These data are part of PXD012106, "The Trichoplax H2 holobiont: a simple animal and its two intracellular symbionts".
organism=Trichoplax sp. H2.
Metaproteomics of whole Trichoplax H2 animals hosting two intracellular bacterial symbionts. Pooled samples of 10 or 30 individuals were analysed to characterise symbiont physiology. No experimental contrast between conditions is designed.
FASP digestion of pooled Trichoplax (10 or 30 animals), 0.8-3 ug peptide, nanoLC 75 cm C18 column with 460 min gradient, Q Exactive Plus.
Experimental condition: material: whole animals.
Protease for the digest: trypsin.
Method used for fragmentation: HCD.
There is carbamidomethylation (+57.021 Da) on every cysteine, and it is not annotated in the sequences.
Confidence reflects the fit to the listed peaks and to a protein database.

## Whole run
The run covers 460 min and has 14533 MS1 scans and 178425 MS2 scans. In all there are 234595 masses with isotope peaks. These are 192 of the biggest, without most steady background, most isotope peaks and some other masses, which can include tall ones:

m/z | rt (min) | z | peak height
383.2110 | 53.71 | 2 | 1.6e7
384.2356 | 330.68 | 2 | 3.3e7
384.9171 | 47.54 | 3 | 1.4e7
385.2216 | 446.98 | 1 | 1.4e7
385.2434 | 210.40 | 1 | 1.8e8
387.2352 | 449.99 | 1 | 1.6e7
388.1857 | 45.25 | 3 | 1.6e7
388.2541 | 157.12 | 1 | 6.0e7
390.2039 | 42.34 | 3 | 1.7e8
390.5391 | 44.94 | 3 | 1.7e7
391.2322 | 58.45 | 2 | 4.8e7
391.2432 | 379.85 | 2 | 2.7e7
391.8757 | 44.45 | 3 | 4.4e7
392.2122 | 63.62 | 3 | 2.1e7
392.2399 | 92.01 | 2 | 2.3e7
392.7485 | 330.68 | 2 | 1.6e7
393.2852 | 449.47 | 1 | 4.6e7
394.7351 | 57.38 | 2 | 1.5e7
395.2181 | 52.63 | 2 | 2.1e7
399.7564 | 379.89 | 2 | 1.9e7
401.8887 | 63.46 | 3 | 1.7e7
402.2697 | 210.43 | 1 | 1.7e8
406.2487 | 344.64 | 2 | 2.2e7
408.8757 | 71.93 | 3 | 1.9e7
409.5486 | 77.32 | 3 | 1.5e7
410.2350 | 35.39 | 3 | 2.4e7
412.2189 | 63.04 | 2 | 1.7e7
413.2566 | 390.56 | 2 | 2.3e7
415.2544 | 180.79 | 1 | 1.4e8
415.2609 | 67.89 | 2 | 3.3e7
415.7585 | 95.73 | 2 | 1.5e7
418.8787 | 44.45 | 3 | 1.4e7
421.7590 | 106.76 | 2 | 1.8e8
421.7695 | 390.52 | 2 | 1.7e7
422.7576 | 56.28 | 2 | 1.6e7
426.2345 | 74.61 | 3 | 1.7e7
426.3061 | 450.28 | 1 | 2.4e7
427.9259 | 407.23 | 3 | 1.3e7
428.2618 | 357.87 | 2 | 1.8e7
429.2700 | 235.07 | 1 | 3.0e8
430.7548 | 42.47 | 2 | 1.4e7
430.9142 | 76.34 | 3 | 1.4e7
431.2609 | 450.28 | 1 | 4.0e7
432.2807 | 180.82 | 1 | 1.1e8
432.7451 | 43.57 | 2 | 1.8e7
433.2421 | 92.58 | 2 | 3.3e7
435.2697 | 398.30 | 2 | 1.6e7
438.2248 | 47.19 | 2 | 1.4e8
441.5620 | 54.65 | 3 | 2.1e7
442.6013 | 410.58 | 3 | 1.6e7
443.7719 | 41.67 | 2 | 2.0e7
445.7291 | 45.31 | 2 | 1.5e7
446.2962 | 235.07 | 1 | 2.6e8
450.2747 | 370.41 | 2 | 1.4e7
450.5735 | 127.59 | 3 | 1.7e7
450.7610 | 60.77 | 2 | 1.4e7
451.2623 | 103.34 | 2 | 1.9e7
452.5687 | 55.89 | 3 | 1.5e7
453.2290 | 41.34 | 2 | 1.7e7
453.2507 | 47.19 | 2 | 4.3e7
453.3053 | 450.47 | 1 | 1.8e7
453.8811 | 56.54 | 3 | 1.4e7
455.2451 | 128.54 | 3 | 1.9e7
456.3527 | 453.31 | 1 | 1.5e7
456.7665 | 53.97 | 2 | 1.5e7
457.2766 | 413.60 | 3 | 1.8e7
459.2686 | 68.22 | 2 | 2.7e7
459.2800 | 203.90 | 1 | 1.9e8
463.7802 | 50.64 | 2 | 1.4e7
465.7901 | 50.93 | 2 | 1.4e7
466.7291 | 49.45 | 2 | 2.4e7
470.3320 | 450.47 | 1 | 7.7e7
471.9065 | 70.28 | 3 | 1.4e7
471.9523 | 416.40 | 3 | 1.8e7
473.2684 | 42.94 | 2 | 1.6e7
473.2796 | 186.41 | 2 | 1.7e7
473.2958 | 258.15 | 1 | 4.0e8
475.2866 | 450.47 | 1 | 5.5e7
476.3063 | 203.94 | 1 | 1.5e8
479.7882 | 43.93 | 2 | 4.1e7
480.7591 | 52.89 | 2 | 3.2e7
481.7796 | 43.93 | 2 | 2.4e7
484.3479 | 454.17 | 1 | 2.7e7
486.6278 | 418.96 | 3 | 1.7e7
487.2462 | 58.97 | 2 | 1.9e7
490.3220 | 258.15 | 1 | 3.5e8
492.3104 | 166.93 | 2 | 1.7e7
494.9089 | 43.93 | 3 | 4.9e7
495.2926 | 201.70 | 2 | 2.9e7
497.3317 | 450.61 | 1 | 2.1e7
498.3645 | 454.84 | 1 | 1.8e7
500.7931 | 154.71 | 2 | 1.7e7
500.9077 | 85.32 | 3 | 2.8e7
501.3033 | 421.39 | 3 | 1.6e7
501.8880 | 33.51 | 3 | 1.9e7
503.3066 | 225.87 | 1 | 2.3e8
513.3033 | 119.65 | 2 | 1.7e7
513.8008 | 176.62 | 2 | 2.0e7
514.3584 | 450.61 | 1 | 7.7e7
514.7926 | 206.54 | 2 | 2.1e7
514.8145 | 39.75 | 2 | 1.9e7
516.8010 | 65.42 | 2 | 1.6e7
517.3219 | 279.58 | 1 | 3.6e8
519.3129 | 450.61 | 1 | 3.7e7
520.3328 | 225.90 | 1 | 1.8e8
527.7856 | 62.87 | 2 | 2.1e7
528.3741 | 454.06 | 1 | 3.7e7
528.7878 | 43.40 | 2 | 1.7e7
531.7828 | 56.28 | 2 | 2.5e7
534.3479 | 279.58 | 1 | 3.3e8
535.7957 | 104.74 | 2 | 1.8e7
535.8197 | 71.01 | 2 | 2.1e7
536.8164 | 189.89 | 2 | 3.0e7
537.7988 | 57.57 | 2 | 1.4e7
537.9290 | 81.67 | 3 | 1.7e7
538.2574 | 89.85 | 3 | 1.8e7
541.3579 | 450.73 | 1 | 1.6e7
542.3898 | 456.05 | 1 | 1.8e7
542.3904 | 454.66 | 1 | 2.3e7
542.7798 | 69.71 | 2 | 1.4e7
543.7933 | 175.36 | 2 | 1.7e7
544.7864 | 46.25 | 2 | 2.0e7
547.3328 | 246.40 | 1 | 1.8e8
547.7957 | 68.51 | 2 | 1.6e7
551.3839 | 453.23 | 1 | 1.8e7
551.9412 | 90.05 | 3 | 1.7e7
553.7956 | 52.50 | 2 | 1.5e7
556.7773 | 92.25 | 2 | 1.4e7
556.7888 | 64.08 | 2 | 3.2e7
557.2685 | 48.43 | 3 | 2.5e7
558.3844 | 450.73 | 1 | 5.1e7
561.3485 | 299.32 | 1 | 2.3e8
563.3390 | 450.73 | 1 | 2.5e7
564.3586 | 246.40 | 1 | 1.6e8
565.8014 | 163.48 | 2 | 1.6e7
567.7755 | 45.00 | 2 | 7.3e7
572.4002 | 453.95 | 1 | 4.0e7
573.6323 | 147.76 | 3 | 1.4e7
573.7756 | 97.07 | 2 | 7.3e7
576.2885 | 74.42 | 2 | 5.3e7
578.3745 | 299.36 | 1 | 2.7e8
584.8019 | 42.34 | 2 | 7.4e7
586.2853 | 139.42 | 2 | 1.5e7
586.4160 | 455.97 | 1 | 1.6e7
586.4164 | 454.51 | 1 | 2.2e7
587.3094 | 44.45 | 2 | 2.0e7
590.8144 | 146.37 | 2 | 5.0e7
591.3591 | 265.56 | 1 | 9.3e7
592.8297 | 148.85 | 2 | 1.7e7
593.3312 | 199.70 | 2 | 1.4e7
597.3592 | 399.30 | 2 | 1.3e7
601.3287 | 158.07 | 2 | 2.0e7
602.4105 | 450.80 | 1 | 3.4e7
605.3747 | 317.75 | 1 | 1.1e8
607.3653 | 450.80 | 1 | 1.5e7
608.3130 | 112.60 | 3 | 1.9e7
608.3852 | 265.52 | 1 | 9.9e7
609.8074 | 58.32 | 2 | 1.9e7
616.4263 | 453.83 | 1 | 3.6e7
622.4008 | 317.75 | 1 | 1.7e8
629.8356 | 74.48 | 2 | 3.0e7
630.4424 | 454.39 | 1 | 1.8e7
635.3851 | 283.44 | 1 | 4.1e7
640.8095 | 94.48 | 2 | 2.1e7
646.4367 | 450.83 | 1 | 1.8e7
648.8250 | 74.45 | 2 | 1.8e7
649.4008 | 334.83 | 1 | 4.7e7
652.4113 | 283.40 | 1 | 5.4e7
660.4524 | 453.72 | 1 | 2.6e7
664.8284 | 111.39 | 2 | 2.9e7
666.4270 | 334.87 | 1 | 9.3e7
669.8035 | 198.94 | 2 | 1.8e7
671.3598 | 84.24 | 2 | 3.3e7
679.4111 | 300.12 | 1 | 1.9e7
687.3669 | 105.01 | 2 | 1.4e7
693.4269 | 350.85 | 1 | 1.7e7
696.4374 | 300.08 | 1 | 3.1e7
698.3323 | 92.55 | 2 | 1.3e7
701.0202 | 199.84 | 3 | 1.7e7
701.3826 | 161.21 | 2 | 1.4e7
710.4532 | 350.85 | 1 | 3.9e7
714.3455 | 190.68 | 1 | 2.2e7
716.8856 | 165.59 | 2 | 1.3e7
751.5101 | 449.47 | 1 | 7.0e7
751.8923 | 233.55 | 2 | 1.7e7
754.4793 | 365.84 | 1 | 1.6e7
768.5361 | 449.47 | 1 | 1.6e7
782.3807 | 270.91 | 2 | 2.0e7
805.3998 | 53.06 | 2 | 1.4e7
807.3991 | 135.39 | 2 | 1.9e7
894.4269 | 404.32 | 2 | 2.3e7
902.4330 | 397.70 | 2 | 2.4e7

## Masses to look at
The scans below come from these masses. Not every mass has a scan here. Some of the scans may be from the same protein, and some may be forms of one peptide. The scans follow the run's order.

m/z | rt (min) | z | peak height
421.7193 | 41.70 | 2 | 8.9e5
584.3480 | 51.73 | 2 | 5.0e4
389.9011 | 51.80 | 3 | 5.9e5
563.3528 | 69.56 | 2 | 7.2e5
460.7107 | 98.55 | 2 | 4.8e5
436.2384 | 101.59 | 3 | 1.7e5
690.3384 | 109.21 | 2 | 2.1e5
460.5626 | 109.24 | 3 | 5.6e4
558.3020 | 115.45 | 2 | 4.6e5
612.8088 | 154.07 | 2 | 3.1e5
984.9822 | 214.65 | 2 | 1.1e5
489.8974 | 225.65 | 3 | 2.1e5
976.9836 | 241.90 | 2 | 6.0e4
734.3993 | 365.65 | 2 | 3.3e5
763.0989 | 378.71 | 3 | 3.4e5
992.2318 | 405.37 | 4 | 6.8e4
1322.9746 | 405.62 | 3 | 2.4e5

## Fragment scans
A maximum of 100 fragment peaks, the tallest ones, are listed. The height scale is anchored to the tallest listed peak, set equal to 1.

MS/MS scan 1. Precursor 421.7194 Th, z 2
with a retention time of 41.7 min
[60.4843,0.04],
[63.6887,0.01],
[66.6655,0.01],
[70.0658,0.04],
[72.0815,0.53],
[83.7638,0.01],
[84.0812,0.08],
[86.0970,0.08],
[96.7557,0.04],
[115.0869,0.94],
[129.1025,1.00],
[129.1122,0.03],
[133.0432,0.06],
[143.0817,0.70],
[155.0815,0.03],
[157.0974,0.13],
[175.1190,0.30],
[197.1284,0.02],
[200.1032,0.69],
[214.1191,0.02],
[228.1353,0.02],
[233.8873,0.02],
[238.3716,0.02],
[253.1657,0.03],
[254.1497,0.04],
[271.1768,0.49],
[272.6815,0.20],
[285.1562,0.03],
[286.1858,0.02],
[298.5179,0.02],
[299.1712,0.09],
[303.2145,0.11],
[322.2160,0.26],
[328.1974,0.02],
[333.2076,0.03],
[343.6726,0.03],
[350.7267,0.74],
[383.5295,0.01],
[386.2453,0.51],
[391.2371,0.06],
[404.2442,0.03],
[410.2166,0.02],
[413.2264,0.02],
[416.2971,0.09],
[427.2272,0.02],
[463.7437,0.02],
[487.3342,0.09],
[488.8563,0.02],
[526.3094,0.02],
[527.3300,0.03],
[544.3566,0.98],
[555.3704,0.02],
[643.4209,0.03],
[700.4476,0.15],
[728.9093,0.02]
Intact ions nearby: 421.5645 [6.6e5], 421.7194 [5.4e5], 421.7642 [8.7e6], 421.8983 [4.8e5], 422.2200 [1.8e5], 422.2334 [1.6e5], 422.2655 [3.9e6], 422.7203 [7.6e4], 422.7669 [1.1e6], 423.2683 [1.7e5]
Peaks accounted for: 175.1190: y(1) | 413.2264: y(3) | 526.3094: y(4) | 343.6726: y(5)(2+) | 157.0974: b(2) | 129.1025: a(2) | 72.0815: imm V | 86.0970: imm L/I | 129.1122: imm R | 133.0432: imm C(cam)
Candidate: GVCLTHR (95%)
From: Luciferin 4-monooxygenase (TRIADDRAFT_56240, B3RXK3, Trichoplax adhaerens)
Looks chimeric with: AAGVGAIKR (2+), giving 143.0817: b(2) | 200.1032: b(3) | 299.1712: b(4) | 303.2145: y(2) | 416.2971: y(3) | 427.2272: b(6) | 487.3342: y(4) | 544.3566: y(5) | 643.4209: y(6) | 700.4476: y(7)

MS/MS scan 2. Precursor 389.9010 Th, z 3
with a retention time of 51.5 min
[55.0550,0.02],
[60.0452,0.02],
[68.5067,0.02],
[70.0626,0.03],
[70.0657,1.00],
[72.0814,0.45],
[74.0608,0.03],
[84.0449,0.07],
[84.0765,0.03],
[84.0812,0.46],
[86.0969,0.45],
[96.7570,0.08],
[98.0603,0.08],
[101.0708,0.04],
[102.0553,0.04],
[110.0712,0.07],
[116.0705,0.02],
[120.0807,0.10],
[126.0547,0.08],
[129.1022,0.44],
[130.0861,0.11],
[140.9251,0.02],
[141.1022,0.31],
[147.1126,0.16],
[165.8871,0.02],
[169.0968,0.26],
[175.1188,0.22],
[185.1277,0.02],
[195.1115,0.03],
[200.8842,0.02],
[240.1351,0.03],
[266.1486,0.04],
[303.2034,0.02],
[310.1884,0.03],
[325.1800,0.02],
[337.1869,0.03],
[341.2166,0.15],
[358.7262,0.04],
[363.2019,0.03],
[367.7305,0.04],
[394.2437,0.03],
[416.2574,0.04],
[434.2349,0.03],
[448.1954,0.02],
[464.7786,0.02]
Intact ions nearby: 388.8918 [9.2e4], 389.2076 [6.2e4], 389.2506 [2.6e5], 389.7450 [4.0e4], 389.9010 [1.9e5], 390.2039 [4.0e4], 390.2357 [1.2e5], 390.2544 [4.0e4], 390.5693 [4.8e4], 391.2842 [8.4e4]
Peaks accounted for: 147.1126: y(1) | 74.0608: y(1)(2+) | 341.2166: y(3) | 367.7305: y(7)(2+) | 416.2574: y(8)(2+) | 464.7786: y(9)(2+) | 169.0968: b(2) | 240.1351: b(3) | 337.1869: b(4) | 434.2349: b(5) | 129.1022: y(1)-18 | 130.0861: y(1)-17 | 141.1022: a(2) | 195.1115: int. PP | 266.1486: int. PAP | 363.2019: int. PAPP | 394.2437: int. PPAK | 70.0657: imm P | 84.0812: imm K-17
Candidate: APAPPPPAKPPK (99%)
From: SH3 domain-containing protein (TRIADDRAFT_56499, B3RYB4, Trichoplax adhaerens)

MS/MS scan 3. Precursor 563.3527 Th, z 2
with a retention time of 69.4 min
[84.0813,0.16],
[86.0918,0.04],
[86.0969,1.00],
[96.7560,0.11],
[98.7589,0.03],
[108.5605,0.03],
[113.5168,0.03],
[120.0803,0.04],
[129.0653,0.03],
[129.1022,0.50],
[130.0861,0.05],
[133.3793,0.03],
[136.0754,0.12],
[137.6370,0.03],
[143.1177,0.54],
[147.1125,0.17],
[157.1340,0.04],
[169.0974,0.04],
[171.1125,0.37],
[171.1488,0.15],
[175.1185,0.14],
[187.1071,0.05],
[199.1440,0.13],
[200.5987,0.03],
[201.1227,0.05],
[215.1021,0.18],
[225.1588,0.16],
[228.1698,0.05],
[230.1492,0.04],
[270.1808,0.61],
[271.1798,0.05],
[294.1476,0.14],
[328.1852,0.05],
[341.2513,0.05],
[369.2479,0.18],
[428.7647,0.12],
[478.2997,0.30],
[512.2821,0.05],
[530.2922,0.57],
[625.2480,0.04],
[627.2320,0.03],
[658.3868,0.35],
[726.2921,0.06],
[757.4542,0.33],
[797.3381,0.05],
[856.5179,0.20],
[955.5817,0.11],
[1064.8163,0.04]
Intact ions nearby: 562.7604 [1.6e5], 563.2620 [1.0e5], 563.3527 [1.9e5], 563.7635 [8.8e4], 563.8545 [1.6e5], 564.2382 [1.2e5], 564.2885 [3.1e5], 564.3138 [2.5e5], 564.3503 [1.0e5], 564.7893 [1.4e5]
Peaks accounted for: 147.1125: y(1) | 530.2922: y(6) | 658.3868: y(7) | 757.4542: y(8) | 856.5179: y(9) | 428.7647: y(9)(2+) | 478.2997: y(10)(2+) | 171.1125: b(2) | 270.1808: b(3) | 369.2479: b(4) | 129.1022: y(1)-18 | 130.0861: y(1)-17 | 201.1227: y(2)-17 | 512.2821: y(6)-18 | 143.1177: a(2) | 341.2513: a(4) | 129.0653: int. GA | 171.1488: int. VV-28 | 199.1440: int. VV | 228.1698: int. VK | 84.0813: imm K-17 | 86.0969: imm L/I
Candidate: GIVVVKPGASAK (99%)
From: Luciferin 4-monooxygenase (TRIADDRAFT_56240, B3RXK3, Trichoplax adhaerens)

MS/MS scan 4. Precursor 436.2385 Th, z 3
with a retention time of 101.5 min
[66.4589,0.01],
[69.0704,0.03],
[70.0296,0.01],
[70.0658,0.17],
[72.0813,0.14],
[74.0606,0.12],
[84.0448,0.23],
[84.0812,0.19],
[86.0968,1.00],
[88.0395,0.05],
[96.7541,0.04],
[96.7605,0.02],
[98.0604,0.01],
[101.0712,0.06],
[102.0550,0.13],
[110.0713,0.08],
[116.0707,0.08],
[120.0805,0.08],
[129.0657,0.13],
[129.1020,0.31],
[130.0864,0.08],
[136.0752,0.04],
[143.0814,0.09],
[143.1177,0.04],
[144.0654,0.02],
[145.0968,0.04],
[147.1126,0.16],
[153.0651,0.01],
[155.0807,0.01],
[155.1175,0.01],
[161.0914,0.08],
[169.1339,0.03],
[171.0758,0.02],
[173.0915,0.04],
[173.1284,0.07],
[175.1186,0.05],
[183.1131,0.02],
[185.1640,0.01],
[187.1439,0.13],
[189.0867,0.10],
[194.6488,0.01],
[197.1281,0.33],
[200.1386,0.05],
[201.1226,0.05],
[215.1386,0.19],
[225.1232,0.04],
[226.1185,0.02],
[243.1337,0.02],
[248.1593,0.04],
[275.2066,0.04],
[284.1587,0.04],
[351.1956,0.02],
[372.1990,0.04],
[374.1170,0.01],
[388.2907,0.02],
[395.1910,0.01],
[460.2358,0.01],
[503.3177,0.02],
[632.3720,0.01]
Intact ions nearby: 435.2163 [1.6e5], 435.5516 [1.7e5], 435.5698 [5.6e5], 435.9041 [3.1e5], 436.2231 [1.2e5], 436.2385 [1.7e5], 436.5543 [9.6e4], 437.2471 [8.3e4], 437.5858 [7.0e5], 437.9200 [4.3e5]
Peaks accounted for: nothing assigned
Candidate: no peptide assigned

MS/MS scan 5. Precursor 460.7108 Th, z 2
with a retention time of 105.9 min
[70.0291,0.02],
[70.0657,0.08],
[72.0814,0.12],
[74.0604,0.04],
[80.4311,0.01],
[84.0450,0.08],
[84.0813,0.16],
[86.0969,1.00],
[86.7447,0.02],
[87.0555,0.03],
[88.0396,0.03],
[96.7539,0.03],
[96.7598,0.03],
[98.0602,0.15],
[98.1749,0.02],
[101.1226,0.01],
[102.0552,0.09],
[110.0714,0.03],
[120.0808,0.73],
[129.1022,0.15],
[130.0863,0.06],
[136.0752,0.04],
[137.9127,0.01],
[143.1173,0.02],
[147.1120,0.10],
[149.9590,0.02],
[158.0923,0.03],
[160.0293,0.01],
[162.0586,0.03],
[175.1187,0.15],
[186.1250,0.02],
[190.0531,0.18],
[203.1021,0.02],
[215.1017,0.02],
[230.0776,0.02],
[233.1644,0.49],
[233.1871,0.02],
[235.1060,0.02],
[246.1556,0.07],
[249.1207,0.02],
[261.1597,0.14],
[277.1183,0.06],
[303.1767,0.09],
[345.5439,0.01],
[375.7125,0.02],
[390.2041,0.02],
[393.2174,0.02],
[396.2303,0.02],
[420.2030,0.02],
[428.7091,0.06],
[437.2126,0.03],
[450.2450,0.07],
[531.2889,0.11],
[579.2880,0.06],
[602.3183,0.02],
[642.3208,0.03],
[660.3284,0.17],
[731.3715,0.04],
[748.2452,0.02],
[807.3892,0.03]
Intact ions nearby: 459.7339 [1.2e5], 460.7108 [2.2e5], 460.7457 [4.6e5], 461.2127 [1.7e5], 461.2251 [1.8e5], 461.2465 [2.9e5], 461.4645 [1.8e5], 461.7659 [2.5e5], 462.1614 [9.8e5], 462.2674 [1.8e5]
Peaks accounted for: 147.1120: y(1) | 261.1597: y(2) | 660.3284: y(6) | 731.3715: y(7) | 190.0531: b(1) | 129.1022: y(1)-18 | 130.0863: y(1)-17 | 642.3208: y(6)-18 | 162.0586: a(1) | 428.7091: prec-64(2+) | 70.0657: imm P | 84.0450: imm Q-17 | 84.0813: imm K-17 | 87.0555: imm N
Candidate: [+42.0106]-M[+15.9949]ASQSPNK (98%)
From: EF-hand domain-containing protein (TRIADDRAFT_52814, B3RKL5, Trichoplax adhaerens)

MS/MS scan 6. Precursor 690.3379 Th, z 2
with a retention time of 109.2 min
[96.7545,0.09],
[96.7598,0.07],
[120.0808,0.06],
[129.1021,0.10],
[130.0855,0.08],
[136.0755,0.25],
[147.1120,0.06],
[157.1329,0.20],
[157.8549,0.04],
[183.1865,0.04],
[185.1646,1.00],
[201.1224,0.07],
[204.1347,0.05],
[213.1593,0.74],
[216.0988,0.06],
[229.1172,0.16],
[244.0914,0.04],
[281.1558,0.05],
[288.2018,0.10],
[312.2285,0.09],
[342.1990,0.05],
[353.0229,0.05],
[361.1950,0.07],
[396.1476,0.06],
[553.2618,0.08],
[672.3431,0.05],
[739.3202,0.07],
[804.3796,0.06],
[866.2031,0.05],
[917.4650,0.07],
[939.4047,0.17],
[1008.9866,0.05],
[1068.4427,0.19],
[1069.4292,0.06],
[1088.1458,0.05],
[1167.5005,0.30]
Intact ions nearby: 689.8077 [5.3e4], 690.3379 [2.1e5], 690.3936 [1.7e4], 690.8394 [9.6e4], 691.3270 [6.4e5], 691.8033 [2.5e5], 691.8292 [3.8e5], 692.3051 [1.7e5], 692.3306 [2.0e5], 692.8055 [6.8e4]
Peaks accounted for: 147.1120: y(1) | 553.2618: y(4) | 739.3202: y(6) | 939.4047: y(8) | 1068.4427: y(9) | 1167.5005: y(10) | 213.1593: b(2) | 312.2285: b(3) | 129.1021: y(1)-18 | 130.0855: y(1)-17 | 185.1646: a(2) | 201.1224: int. VE-28 | 216.0988: int. NE-28 | 229.1172: int. VE | 244.0914: int. NE | 342.1990: int. IVE | 136.0755: imm Y
Candidate: VIVEEAADNEYK (99%)
From: SH3 domain-containing protein (TRIADDRAFT_56499, B3RYB4, Trichoplax adhaerens)

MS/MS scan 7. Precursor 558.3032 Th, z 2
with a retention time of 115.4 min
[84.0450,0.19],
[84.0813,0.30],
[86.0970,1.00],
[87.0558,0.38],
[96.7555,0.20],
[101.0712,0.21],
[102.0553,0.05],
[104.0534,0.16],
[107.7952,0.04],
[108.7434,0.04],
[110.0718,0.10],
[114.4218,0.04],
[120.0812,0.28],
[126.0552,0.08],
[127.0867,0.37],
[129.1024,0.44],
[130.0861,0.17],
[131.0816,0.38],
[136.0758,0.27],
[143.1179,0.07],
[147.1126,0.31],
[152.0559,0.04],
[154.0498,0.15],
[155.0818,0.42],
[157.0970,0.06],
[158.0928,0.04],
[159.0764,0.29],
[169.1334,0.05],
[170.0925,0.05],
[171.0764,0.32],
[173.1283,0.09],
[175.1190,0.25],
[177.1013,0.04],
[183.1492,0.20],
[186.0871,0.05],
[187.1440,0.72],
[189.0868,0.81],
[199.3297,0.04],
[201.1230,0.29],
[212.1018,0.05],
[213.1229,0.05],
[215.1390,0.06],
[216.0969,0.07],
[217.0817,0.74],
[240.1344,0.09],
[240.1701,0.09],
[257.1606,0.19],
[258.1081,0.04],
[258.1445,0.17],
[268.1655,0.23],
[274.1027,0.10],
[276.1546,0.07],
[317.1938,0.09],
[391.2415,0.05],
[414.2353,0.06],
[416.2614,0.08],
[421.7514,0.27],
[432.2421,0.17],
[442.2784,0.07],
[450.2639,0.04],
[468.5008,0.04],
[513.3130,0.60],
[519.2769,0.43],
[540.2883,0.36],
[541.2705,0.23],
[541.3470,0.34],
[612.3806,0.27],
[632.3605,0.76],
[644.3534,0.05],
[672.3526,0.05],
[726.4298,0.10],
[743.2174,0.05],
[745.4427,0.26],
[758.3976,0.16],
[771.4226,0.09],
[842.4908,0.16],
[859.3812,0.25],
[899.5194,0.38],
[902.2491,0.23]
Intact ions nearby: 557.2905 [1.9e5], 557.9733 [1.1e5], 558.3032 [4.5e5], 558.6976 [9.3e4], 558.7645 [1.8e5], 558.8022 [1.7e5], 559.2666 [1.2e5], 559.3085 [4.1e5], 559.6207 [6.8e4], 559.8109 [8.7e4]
Peaks accounted for: 147.1126: y(1) | 276.1546: y(2) | 432.2421: y(4) | 519.2769: y(5) | 632.3605: y(6) | 745.4427: y(7) | 842.4908: y(8) | 421.7514: y(8)(2+) | 899.5194: y(9) | 450.2639: y(9)(2+) | 217.0817: b(2) | 274.1027: b(3) | 129.1024: y(1)-18 | 130.0861: y(1)-17 | 258.1445: y(2)-18 | 414.2353: y(4)-18 | 189.0868: a(2) | 268.1655: int. GPI | 84.0450: imm E-18 | 84.0813: imm K-17 | 86.0970: imm L/I | 102.0553: imm E
Candidate: SEGPILSGVEK (99%)
From: SH3 domain-containing protein (TRIADDRAFT_56499, B3RYB4, Trichoplax adhaerens)

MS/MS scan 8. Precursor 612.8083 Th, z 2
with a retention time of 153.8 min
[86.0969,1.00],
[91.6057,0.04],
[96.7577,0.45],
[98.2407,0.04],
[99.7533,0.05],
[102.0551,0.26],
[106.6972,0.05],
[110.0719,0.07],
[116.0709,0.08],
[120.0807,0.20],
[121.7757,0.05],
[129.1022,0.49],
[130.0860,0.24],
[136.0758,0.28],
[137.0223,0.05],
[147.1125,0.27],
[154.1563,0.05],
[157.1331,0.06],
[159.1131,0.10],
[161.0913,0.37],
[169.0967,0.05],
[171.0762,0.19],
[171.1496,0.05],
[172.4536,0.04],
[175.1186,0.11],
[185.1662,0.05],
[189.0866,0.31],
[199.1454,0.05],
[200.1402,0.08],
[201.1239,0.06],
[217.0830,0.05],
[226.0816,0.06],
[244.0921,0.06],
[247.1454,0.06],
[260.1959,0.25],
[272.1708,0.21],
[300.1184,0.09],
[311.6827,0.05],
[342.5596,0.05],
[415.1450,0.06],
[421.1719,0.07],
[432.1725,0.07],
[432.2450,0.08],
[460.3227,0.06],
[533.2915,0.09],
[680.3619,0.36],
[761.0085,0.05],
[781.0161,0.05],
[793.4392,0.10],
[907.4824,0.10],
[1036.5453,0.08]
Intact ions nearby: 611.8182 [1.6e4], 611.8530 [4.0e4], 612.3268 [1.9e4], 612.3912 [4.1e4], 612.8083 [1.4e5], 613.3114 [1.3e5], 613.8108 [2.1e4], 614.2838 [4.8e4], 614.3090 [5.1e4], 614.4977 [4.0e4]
Peaks accounted for: 147.1125: y(1) | 260.1959: y(2) | 432.2450: y(4) | 533.2915: y(5) | 680.3619: y(6) | 793.4392: y(7) | 907.4824: y(8) | 189.0866: b(2) | 432.1725: b(4) | 129.1022: y(1)-18 | 130.0860: y(1)-17 | 171.0762: b(2)-18 | 300.1184: b(3)-18 | 415.1450: b(4)-17 | 161.0913: a(2) | 217.0830: int. SE | 226.0816: int. EN-18 | 244.0921: int. EN | 421.1719: int. FTGD | 86.0969: imm L/I | 102.0551: imm E | 120.0807: imm F
Candidate: TSENIFTGDIK (99%)
From: SH3 domain-containing protein (TRIADDRAFT_56499, B3RYB4, Trichoplax adhaerens)

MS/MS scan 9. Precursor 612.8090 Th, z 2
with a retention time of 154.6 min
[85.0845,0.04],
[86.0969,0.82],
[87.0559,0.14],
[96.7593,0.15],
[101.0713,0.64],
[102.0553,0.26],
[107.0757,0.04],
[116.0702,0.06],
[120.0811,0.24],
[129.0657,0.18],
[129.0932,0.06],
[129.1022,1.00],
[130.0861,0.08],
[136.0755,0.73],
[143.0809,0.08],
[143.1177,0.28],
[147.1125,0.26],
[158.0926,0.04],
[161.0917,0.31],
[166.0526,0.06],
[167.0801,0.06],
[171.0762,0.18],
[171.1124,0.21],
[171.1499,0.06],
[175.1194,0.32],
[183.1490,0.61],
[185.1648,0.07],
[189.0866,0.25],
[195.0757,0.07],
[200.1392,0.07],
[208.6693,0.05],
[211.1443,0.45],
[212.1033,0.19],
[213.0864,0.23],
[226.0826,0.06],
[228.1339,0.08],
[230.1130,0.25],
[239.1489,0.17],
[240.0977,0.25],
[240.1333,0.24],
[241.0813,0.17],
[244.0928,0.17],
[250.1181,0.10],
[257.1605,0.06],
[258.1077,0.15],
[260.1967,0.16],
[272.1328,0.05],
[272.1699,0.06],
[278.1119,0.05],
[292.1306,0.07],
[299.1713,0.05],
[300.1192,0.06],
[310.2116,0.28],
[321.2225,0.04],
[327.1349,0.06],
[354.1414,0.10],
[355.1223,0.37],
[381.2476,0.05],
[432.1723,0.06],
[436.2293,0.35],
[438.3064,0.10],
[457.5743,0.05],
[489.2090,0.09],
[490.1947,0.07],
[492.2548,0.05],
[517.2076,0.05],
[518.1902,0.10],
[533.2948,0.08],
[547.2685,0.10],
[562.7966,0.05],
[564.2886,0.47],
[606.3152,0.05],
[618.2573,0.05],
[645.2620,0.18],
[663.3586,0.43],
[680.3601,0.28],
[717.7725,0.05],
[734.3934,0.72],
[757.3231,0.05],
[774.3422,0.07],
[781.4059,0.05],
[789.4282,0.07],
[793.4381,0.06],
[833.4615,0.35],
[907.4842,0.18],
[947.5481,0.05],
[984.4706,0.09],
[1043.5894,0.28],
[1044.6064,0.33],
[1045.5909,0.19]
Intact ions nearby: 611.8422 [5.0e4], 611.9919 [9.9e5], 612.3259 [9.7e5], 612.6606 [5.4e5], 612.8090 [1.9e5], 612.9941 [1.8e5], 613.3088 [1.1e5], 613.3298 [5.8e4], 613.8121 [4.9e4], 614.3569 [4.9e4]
Same precursor as scan 8. The peaks in common include scan 8's b(2), b(4), y(1), y(2), y(5), y(6), y(7) and y(8).
Peaks accounted for: 147.1125: y(1) | 260.1967: y(2) | 533.2948: y(5) | 680.3601: y(6) | 793.4381: y(7) | 907.4842: y(8) | 189.0866: b(2) | 432.1723: b(4) | 129.1022: y(1)-18 | 130.0861: y(1)-17 | 171.0762: b(2)-18 | 300.1192: b(3)-18 | 161.0917: a(2) | 86.0969: imm L/I | 87.0559: imm N | 102.0553: imm E | 120.0811: imm F
Candidate: TSENIFTGDIK (99%)
From: SH3 domain-containing protein (TRIADDRAFT_56499, B3RYB4, Trichoplax adhaerens)
Looks chimeric with: QENYQKPLVAVQFNR (3+), giving 175.1194: y(1) | 258.1077: b(2) | 436.2293: y(3) | 564.2886: y(4) | 663.3586: y(5) | 734.3934: y(6) | 833.4615: y(7)

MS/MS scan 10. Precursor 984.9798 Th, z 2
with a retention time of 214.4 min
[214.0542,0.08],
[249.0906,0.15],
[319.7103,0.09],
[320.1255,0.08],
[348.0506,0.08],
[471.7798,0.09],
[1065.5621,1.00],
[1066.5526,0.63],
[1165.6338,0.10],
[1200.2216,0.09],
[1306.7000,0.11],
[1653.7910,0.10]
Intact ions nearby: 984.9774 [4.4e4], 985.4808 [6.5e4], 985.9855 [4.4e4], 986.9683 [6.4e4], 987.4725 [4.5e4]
Peaks accounted for: 1065.5621: y(11) | 1306.7000: y(14) | 249.0906: b(2) | 320.1255: b(3)
Candidate: TM[+15.9949]AEDVAAVPFSSGTTGLAK (60%)
From: Luciferin 4-monooxygenase (TRIADDRAFT_56240, B3RXK3, Trichoplax adhaerens), if the peptide is right

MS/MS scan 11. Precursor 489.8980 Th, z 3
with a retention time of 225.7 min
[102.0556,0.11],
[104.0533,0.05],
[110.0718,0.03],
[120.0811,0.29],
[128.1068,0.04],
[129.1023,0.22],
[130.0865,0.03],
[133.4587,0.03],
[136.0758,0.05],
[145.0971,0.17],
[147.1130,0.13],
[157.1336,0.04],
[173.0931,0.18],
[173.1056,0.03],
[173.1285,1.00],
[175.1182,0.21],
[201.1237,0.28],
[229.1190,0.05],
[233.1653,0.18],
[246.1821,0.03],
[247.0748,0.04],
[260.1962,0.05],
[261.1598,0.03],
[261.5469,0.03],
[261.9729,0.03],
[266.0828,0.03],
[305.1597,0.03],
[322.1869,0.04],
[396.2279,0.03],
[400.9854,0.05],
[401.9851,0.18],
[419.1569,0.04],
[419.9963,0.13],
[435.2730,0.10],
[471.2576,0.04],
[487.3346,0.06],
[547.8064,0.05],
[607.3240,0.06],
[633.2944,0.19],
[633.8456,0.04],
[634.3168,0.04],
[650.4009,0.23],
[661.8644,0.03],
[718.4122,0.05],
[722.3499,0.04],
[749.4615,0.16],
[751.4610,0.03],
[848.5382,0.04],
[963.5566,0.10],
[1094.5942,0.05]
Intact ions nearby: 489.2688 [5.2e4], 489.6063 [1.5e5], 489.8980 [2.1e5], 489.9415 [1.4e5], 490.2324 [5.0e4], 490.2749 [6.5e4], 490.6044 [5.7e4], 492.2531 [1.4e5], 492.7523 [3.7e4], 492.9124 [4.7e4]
Peaks accounted for: 147.1130: y(1) | 246.1821: y(2) | 173.1285: y(3)(2+) | 607.3240: y(5) | 201.1237: b(3)(2+) | 129.1023: y(1)-18 | 130.0865: y(1)-17 | 102.0556: imm E | 104.0533: imm M
Candidate: MLRDEDTM[+15.9949]DVVK (40%)
From: Uncharacterized protein (TRIADDRAFT_59540, B3S5X4, Trichoplax adhaerens), if the peptide is right

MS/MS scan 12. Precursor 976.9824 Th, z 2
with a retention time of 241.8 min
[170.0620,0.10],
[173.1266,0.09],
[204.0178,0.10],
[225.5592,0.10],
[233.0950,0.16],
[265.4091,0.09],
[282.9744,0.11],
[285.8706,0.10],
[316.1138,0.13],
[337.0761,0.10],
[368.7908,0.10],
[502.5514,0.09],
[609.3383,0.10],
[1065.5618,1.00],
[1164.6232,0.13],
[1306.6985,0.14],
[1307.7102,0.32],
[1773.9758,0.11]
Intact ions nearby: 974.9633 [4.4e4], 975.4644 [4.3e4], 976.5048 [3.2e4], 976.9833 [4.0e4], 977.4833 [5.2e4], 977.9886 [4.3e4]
Peaks accounted for: 1065.5618: y(11) | 1164.6232: y(12) | 1306.6985: y(14) | 233.0950: b(2) | 609.3383: y(13)-18(2+) | 316.1138: int. AED
Candidate: TMAEDVAAVPFSSGTTGLAK (60%)
From: Luciferin 4-monooxygenase (TRIADDRAFT_56240, B3RXK3, Trichoplax adhaerens), if the peptide is right

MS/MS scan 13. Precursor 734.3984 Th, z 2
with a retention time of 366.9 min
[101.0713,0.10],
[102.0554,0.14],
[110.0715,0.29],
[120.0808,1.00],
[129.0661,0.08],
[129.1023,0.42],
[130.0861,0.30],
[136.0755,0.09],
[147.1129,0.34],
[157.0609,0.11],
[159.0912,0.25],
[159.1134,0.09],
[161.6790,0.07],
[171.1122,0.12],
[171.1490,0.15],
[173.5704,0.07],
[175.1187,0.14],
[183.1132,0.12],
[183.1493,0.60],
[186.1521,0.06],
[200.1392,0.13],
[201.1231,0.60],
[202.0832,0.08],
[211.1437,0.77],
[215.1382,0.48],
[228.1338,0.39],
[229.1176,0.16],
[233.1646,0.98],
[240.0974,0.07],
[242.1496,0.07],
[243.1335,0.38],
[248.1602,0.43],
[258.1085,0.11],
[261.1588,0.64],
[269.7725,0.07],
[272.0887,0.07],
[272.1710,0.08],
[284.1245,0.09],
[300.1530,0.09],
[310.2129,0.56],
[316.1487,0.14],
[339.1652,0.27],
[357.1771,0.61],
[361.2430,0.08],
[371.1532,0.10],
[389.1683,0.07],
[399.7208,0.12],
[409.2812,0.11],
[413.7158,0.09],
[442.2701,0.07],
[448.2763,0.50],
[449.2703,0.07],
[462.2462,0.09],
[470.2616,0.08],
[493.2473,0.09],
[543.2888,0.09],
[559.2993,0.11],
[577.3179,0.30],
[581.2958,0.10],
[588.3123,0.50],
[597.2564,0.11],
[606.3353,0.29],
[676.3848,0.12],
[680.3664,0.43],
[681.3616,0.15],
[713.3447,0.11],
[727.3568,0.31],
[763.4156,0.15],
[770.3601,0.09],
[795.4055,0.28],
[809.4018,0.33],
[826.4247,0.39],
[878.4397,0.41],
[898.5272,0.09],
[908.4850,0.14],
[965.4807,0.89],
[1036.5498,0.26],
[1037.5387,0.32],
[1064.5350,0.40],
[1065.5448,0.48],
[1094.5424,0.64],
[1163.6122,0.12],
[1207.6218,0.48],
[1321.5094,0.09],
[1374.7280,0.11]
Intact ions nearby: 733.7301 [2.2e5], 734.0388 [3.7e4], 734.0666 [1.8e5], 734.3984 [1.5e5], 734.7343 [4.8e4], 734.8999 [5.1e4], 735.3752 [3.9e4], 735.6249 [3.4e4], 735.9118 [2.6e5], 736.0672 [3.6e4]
Peaks accounted for: 175.1187: y(1) | 680.3664: y(6) | 795.4055: y(7) | 908.4850: y(8) | 1037.5387: y(9) | 1094.5424: y(10) | 1207.6218: y(11) | 261.1588: b(2) | 606.3353: y(5)-17 | 233.1646: a(2) | 300.1530: int. IGE | 102.0554: imm E | 120.0808: imm F
Candidate: FIIGELDGFTSIR (99%)
From: Luciferin 4-monooxygenase (TRIADDRAFT_56240, B3RXK3, Trichoplax adhaerens)
Looks chimeric with: IENIQEVPLVVSDSVESITK (3+), giving 147.1129: y(1) | 243.1335: b(2) | 248.1602: y(2) | 357.1771: b(3) | 361.2430: y(3) | 448.2763: y(4) | 470.2616: b(4) | 577.3179: y(5) | 676.3848: y(6) | 727.3568: b(6) | 763.4156: y(7) | 826.4247: b(7) | 878.4397: y(8) | 965.4807: y(9) | 1163.6122: y(11)

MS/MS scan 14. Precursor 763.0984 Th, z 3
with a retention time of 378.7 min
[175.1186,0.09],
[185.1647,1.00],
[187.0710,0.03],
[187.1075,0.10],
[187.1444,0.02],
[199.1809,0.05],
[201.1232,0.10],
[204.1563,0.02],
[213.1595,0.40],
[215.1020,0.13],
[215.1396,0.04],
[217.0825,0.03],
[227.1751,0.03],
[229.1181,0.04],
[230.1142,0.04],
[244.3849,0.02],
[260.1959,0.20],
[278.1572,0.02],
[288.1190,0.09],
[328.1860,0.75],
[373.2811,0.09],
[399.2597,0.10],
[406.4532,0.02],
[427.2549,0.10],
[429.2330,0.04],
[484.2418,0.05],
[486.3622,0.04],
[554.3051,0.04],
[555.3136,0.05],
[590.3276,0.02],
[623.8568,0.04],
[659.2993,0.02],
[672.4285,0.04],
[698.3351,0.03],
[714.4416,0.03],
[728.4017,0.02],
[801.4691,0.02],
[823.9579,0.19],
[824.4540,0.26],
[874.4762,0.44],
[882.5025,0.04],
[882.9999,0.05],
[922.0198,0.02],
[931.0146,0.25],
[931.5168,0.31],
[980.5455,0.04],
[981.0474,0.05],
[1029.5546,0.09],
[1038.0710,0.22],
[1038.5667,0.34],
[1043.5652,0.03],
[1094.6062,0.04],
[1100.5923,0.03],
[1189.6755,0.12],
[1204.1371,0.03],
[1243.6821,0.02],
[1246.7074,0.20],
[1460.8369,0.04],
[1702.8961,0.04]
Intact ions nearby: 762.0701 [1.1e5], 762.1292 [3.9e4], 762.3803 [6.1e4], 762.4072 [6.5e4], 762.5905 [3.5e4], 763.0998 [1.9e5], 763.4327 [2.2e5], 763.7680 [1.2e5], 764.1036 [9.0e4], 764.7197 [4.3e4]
Peaks accounted for: 260.1959: y(2) | 373.2811: y(3) | 187.1444: y(3)(2+) | 486.3622: y(4) | 672.4285: y(6) | 801.4691: y(7) | 1189.6755: y(10) | 1246.7074: y(11) | 623.8568: y(11)(2+) | 1460.8369: y(13) | 823.9579: y(15)(2+) | 874.4762: y(16)(2+) | 931.0146: y(17)(2+) | 980.5455: y(18)(2+) | 1038.0710: y(19)(2+) | 1094.6062: y(20)(2+) | 213.1595: b(2) | 328.1860: b(3) | 427.2549: b(4) | 922.0198: y(17)-18(2+) | 1029.5546: y(19)-17(2+) | 185.1647: a(2) | 399.2597: a(4) | 187.0710: int. GE | 187.1075: int. DV-28 | 199.1809: int. IL-28 | 201.1232: int. ID-28 | 215.1020: int. DV | 215.1396: int. LT | 227.1751: int. IL | 229.1181: int. ID | 288.1190: int. TGE | 429.2330: int. DVLT | 824.4540: y(15)(2+) 13C | 931.5168: y(17)(2+) 13C | 981.0474: y(18)(2+) 13C | 1038.5667: y(19)(2+) 13C
Candidate: VIDVLTGETLGPYKEGEILLK (99%)
From: Luciferin 4-monooxygenase (TRIADDRAFT_56240, B3RXK3, Trichoplax adhaerens)

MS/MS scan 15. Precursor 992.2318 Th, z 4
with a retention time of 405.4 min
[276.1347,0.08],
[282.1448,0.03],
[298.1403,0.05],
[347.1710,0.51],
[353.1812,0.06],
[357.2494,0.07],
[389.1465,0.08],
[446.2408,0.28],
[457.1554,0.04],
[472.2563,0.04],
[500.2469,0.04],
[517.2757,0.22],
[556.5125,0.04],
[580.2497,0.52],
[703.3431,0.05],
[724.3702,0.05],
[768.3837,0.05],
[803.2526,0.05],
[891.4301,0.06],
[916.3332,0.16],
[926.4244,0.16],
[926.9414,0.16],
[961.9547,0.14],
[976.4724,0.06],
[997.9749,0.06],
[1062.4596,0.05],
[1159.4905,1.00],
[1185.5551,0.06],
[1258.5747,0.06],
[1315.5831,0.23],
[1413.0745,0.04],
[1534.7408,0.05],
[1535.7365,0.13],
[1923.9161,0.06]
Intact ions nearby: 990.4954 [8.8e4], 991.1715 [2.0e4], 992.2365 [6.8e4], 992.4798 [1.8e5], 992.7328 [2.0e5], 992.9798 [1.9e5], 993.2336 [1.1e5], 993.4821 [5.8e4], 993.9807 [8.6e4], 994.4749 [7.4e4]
Peaks accounted for: 357.2494: y(3) | 703.3431: y(6) | 1159.4905: y(10) | 580.2497: y(10)(2+) | 1315.5831: y(12) | 347.1710: b(3) | 446.2408: b(4) | 517.2757: b(5) | 500.2469: b(5)-17 | 276.1347: int. FQ | 298.1403: int. PAE | 389.1465: int. MDAA | 457.1554: int. PDED
Candidate: AFQVAPAELEALLMTHDNVMDAAVIGVPDEDCGELPK (90%)
From: Luciferin 4-monooxygenase (TRIADDRAFT_56240, B3RXK3, Trichoplax adhaerens)

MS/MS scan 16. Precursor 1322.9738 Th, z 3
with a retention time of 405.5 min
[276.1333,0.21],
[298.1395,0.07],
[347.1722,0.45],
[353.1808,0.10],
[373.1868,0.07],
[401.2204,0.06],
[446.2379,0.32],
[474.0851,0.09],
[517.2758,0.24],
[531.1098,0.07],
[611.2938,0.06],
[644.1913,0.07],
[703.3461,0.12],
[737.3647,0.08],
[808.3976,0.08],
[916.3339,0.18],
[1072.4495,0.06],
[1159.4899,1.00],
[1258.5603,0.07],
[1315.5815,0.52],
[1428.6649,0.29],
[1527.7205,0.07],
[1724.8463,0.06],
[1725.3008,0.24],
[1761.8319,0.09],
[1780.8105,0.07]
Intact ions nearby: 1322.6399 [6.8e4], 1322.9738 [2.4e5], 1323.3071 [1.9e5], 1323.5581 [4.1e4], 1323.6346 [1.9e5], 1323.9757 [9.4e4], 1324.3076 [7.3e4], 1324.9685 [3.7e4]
Peaks accounted for: 703.3461: y(6) | 1159.4899: y(10) | 1258.5603: y(11) | 1315.5815: y(12) | 1428.6649: y(13) | 1527.7205: y(14) | 1725.3008: y(32)(2+) | 347.1722: b(3) | 446.2379: b(4) | 517.2758: b(5) | 276.1333: int. FQ | 298.1395: int. PAE
Candidate: AFQVAPAELEALLMTHDNVMDAAVIGVPDEDCGELPK as its M+1 isotope (90%)
From: Luciferin 4-monooxygenase (TRIADDRAFT_56240, B3RXK3, Trichoplax adhaerens)

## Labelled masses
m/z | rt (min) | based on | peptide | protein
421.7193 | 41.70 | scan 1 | GVCLTHR | Luciferin 4-monooxygenase (B3RXK3)
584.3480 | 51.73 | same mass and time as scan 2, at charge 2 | APAPPPPAKPPK | SH3 domain-containing protein (B3RYB4)
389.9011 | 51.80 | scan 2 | APAPPPPAKPPK | SH3 domain-containing protein (B3RYB4)
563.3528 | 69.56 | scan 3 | GIVVVKPGASAK | Luciferin 4-monooxygenase (B3RXK3)
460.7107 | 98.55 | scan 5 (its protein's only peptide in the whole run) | [+42.0106]-M[+15.9949]ASQSPNK | EF-hand domain-containing protein (B3RKL5) (rests on one peptide)
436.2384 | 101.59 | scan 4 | no label | -
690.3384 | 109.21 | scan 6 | VIVEEAADNEYK | SH3 domain-containing protein (B3RYB4)
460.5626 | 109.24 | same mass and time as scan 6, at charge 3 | VIVEEAADNEYK | SH3 domain-containing protein (B3RYB4)
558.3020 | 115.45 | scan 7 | SEGPILSGVEK | SH3 domain-containing protein (B3RYB4)
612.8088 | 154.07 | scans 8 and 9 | TSENIFTGDIK | SH3 domain-containing protein (B3RYB4)
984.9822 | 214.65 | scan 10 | TM[+15.9949]AEDVAAVPFSSGTTGLAK (uncertain) | Luciferin 4-monooxygenase (B3RXK3), if the peptide is right
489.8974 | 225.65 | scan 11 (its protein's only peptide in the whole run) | MLRDEDTM[+15.9949]DVVK (only a guess) | Uncharacterized protein (B3S5X4), if the peptide is right (rests on one peptide)
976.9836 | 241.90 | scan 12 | TMAEDVAAVPFSSGTTGLAK (uncertain) | Luciferin 4-monooxygenase (B3RXK3), if the peptide is right
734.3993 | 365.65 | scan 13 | FIIGELDGFTSIR | Luciferin 4-monooxygenase (B3RXK3)
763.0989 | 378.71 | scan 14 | VIDVLTGETLGPYKEGEILLK | Luciferin 4-monooxygenase (B3RXK3)
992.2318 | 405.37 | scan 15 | AFQVAPAELEALLMTHDNVMDAAVIGVPDEDCGELPK | Luciferin 4-monooxygenase (B3RXK3)
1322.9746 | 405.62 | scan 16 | AFQVAPAELEALLMTHDNVMDAAVIGVPDEDCGELPK as its M+1 isotope | Luciferin 4-monooxygenase (B3RXK3)

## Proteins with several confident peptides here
- Scans 1, 3, 13, 14, 15 and 16: 5 peptides of Luciferin 4-monooxygenase (TRIADDRAFT_56240, B3RXK3, Trichoplax adhaerens). These scans cover residues 137-149, 185-191, 350-370 and 423-471 of its 522 residues. Scans 10 and 12 may belong here too.
- Scans 2, 6, 7, 8 and 9: 4 peptides of SH3 domain-containing protein (TRIADDRAFT_56499, B3RYB4, Trichoplax adhaerens). These scans cover residues 81-92, 197-208, 324-334 and 411-421 of its 483 residues.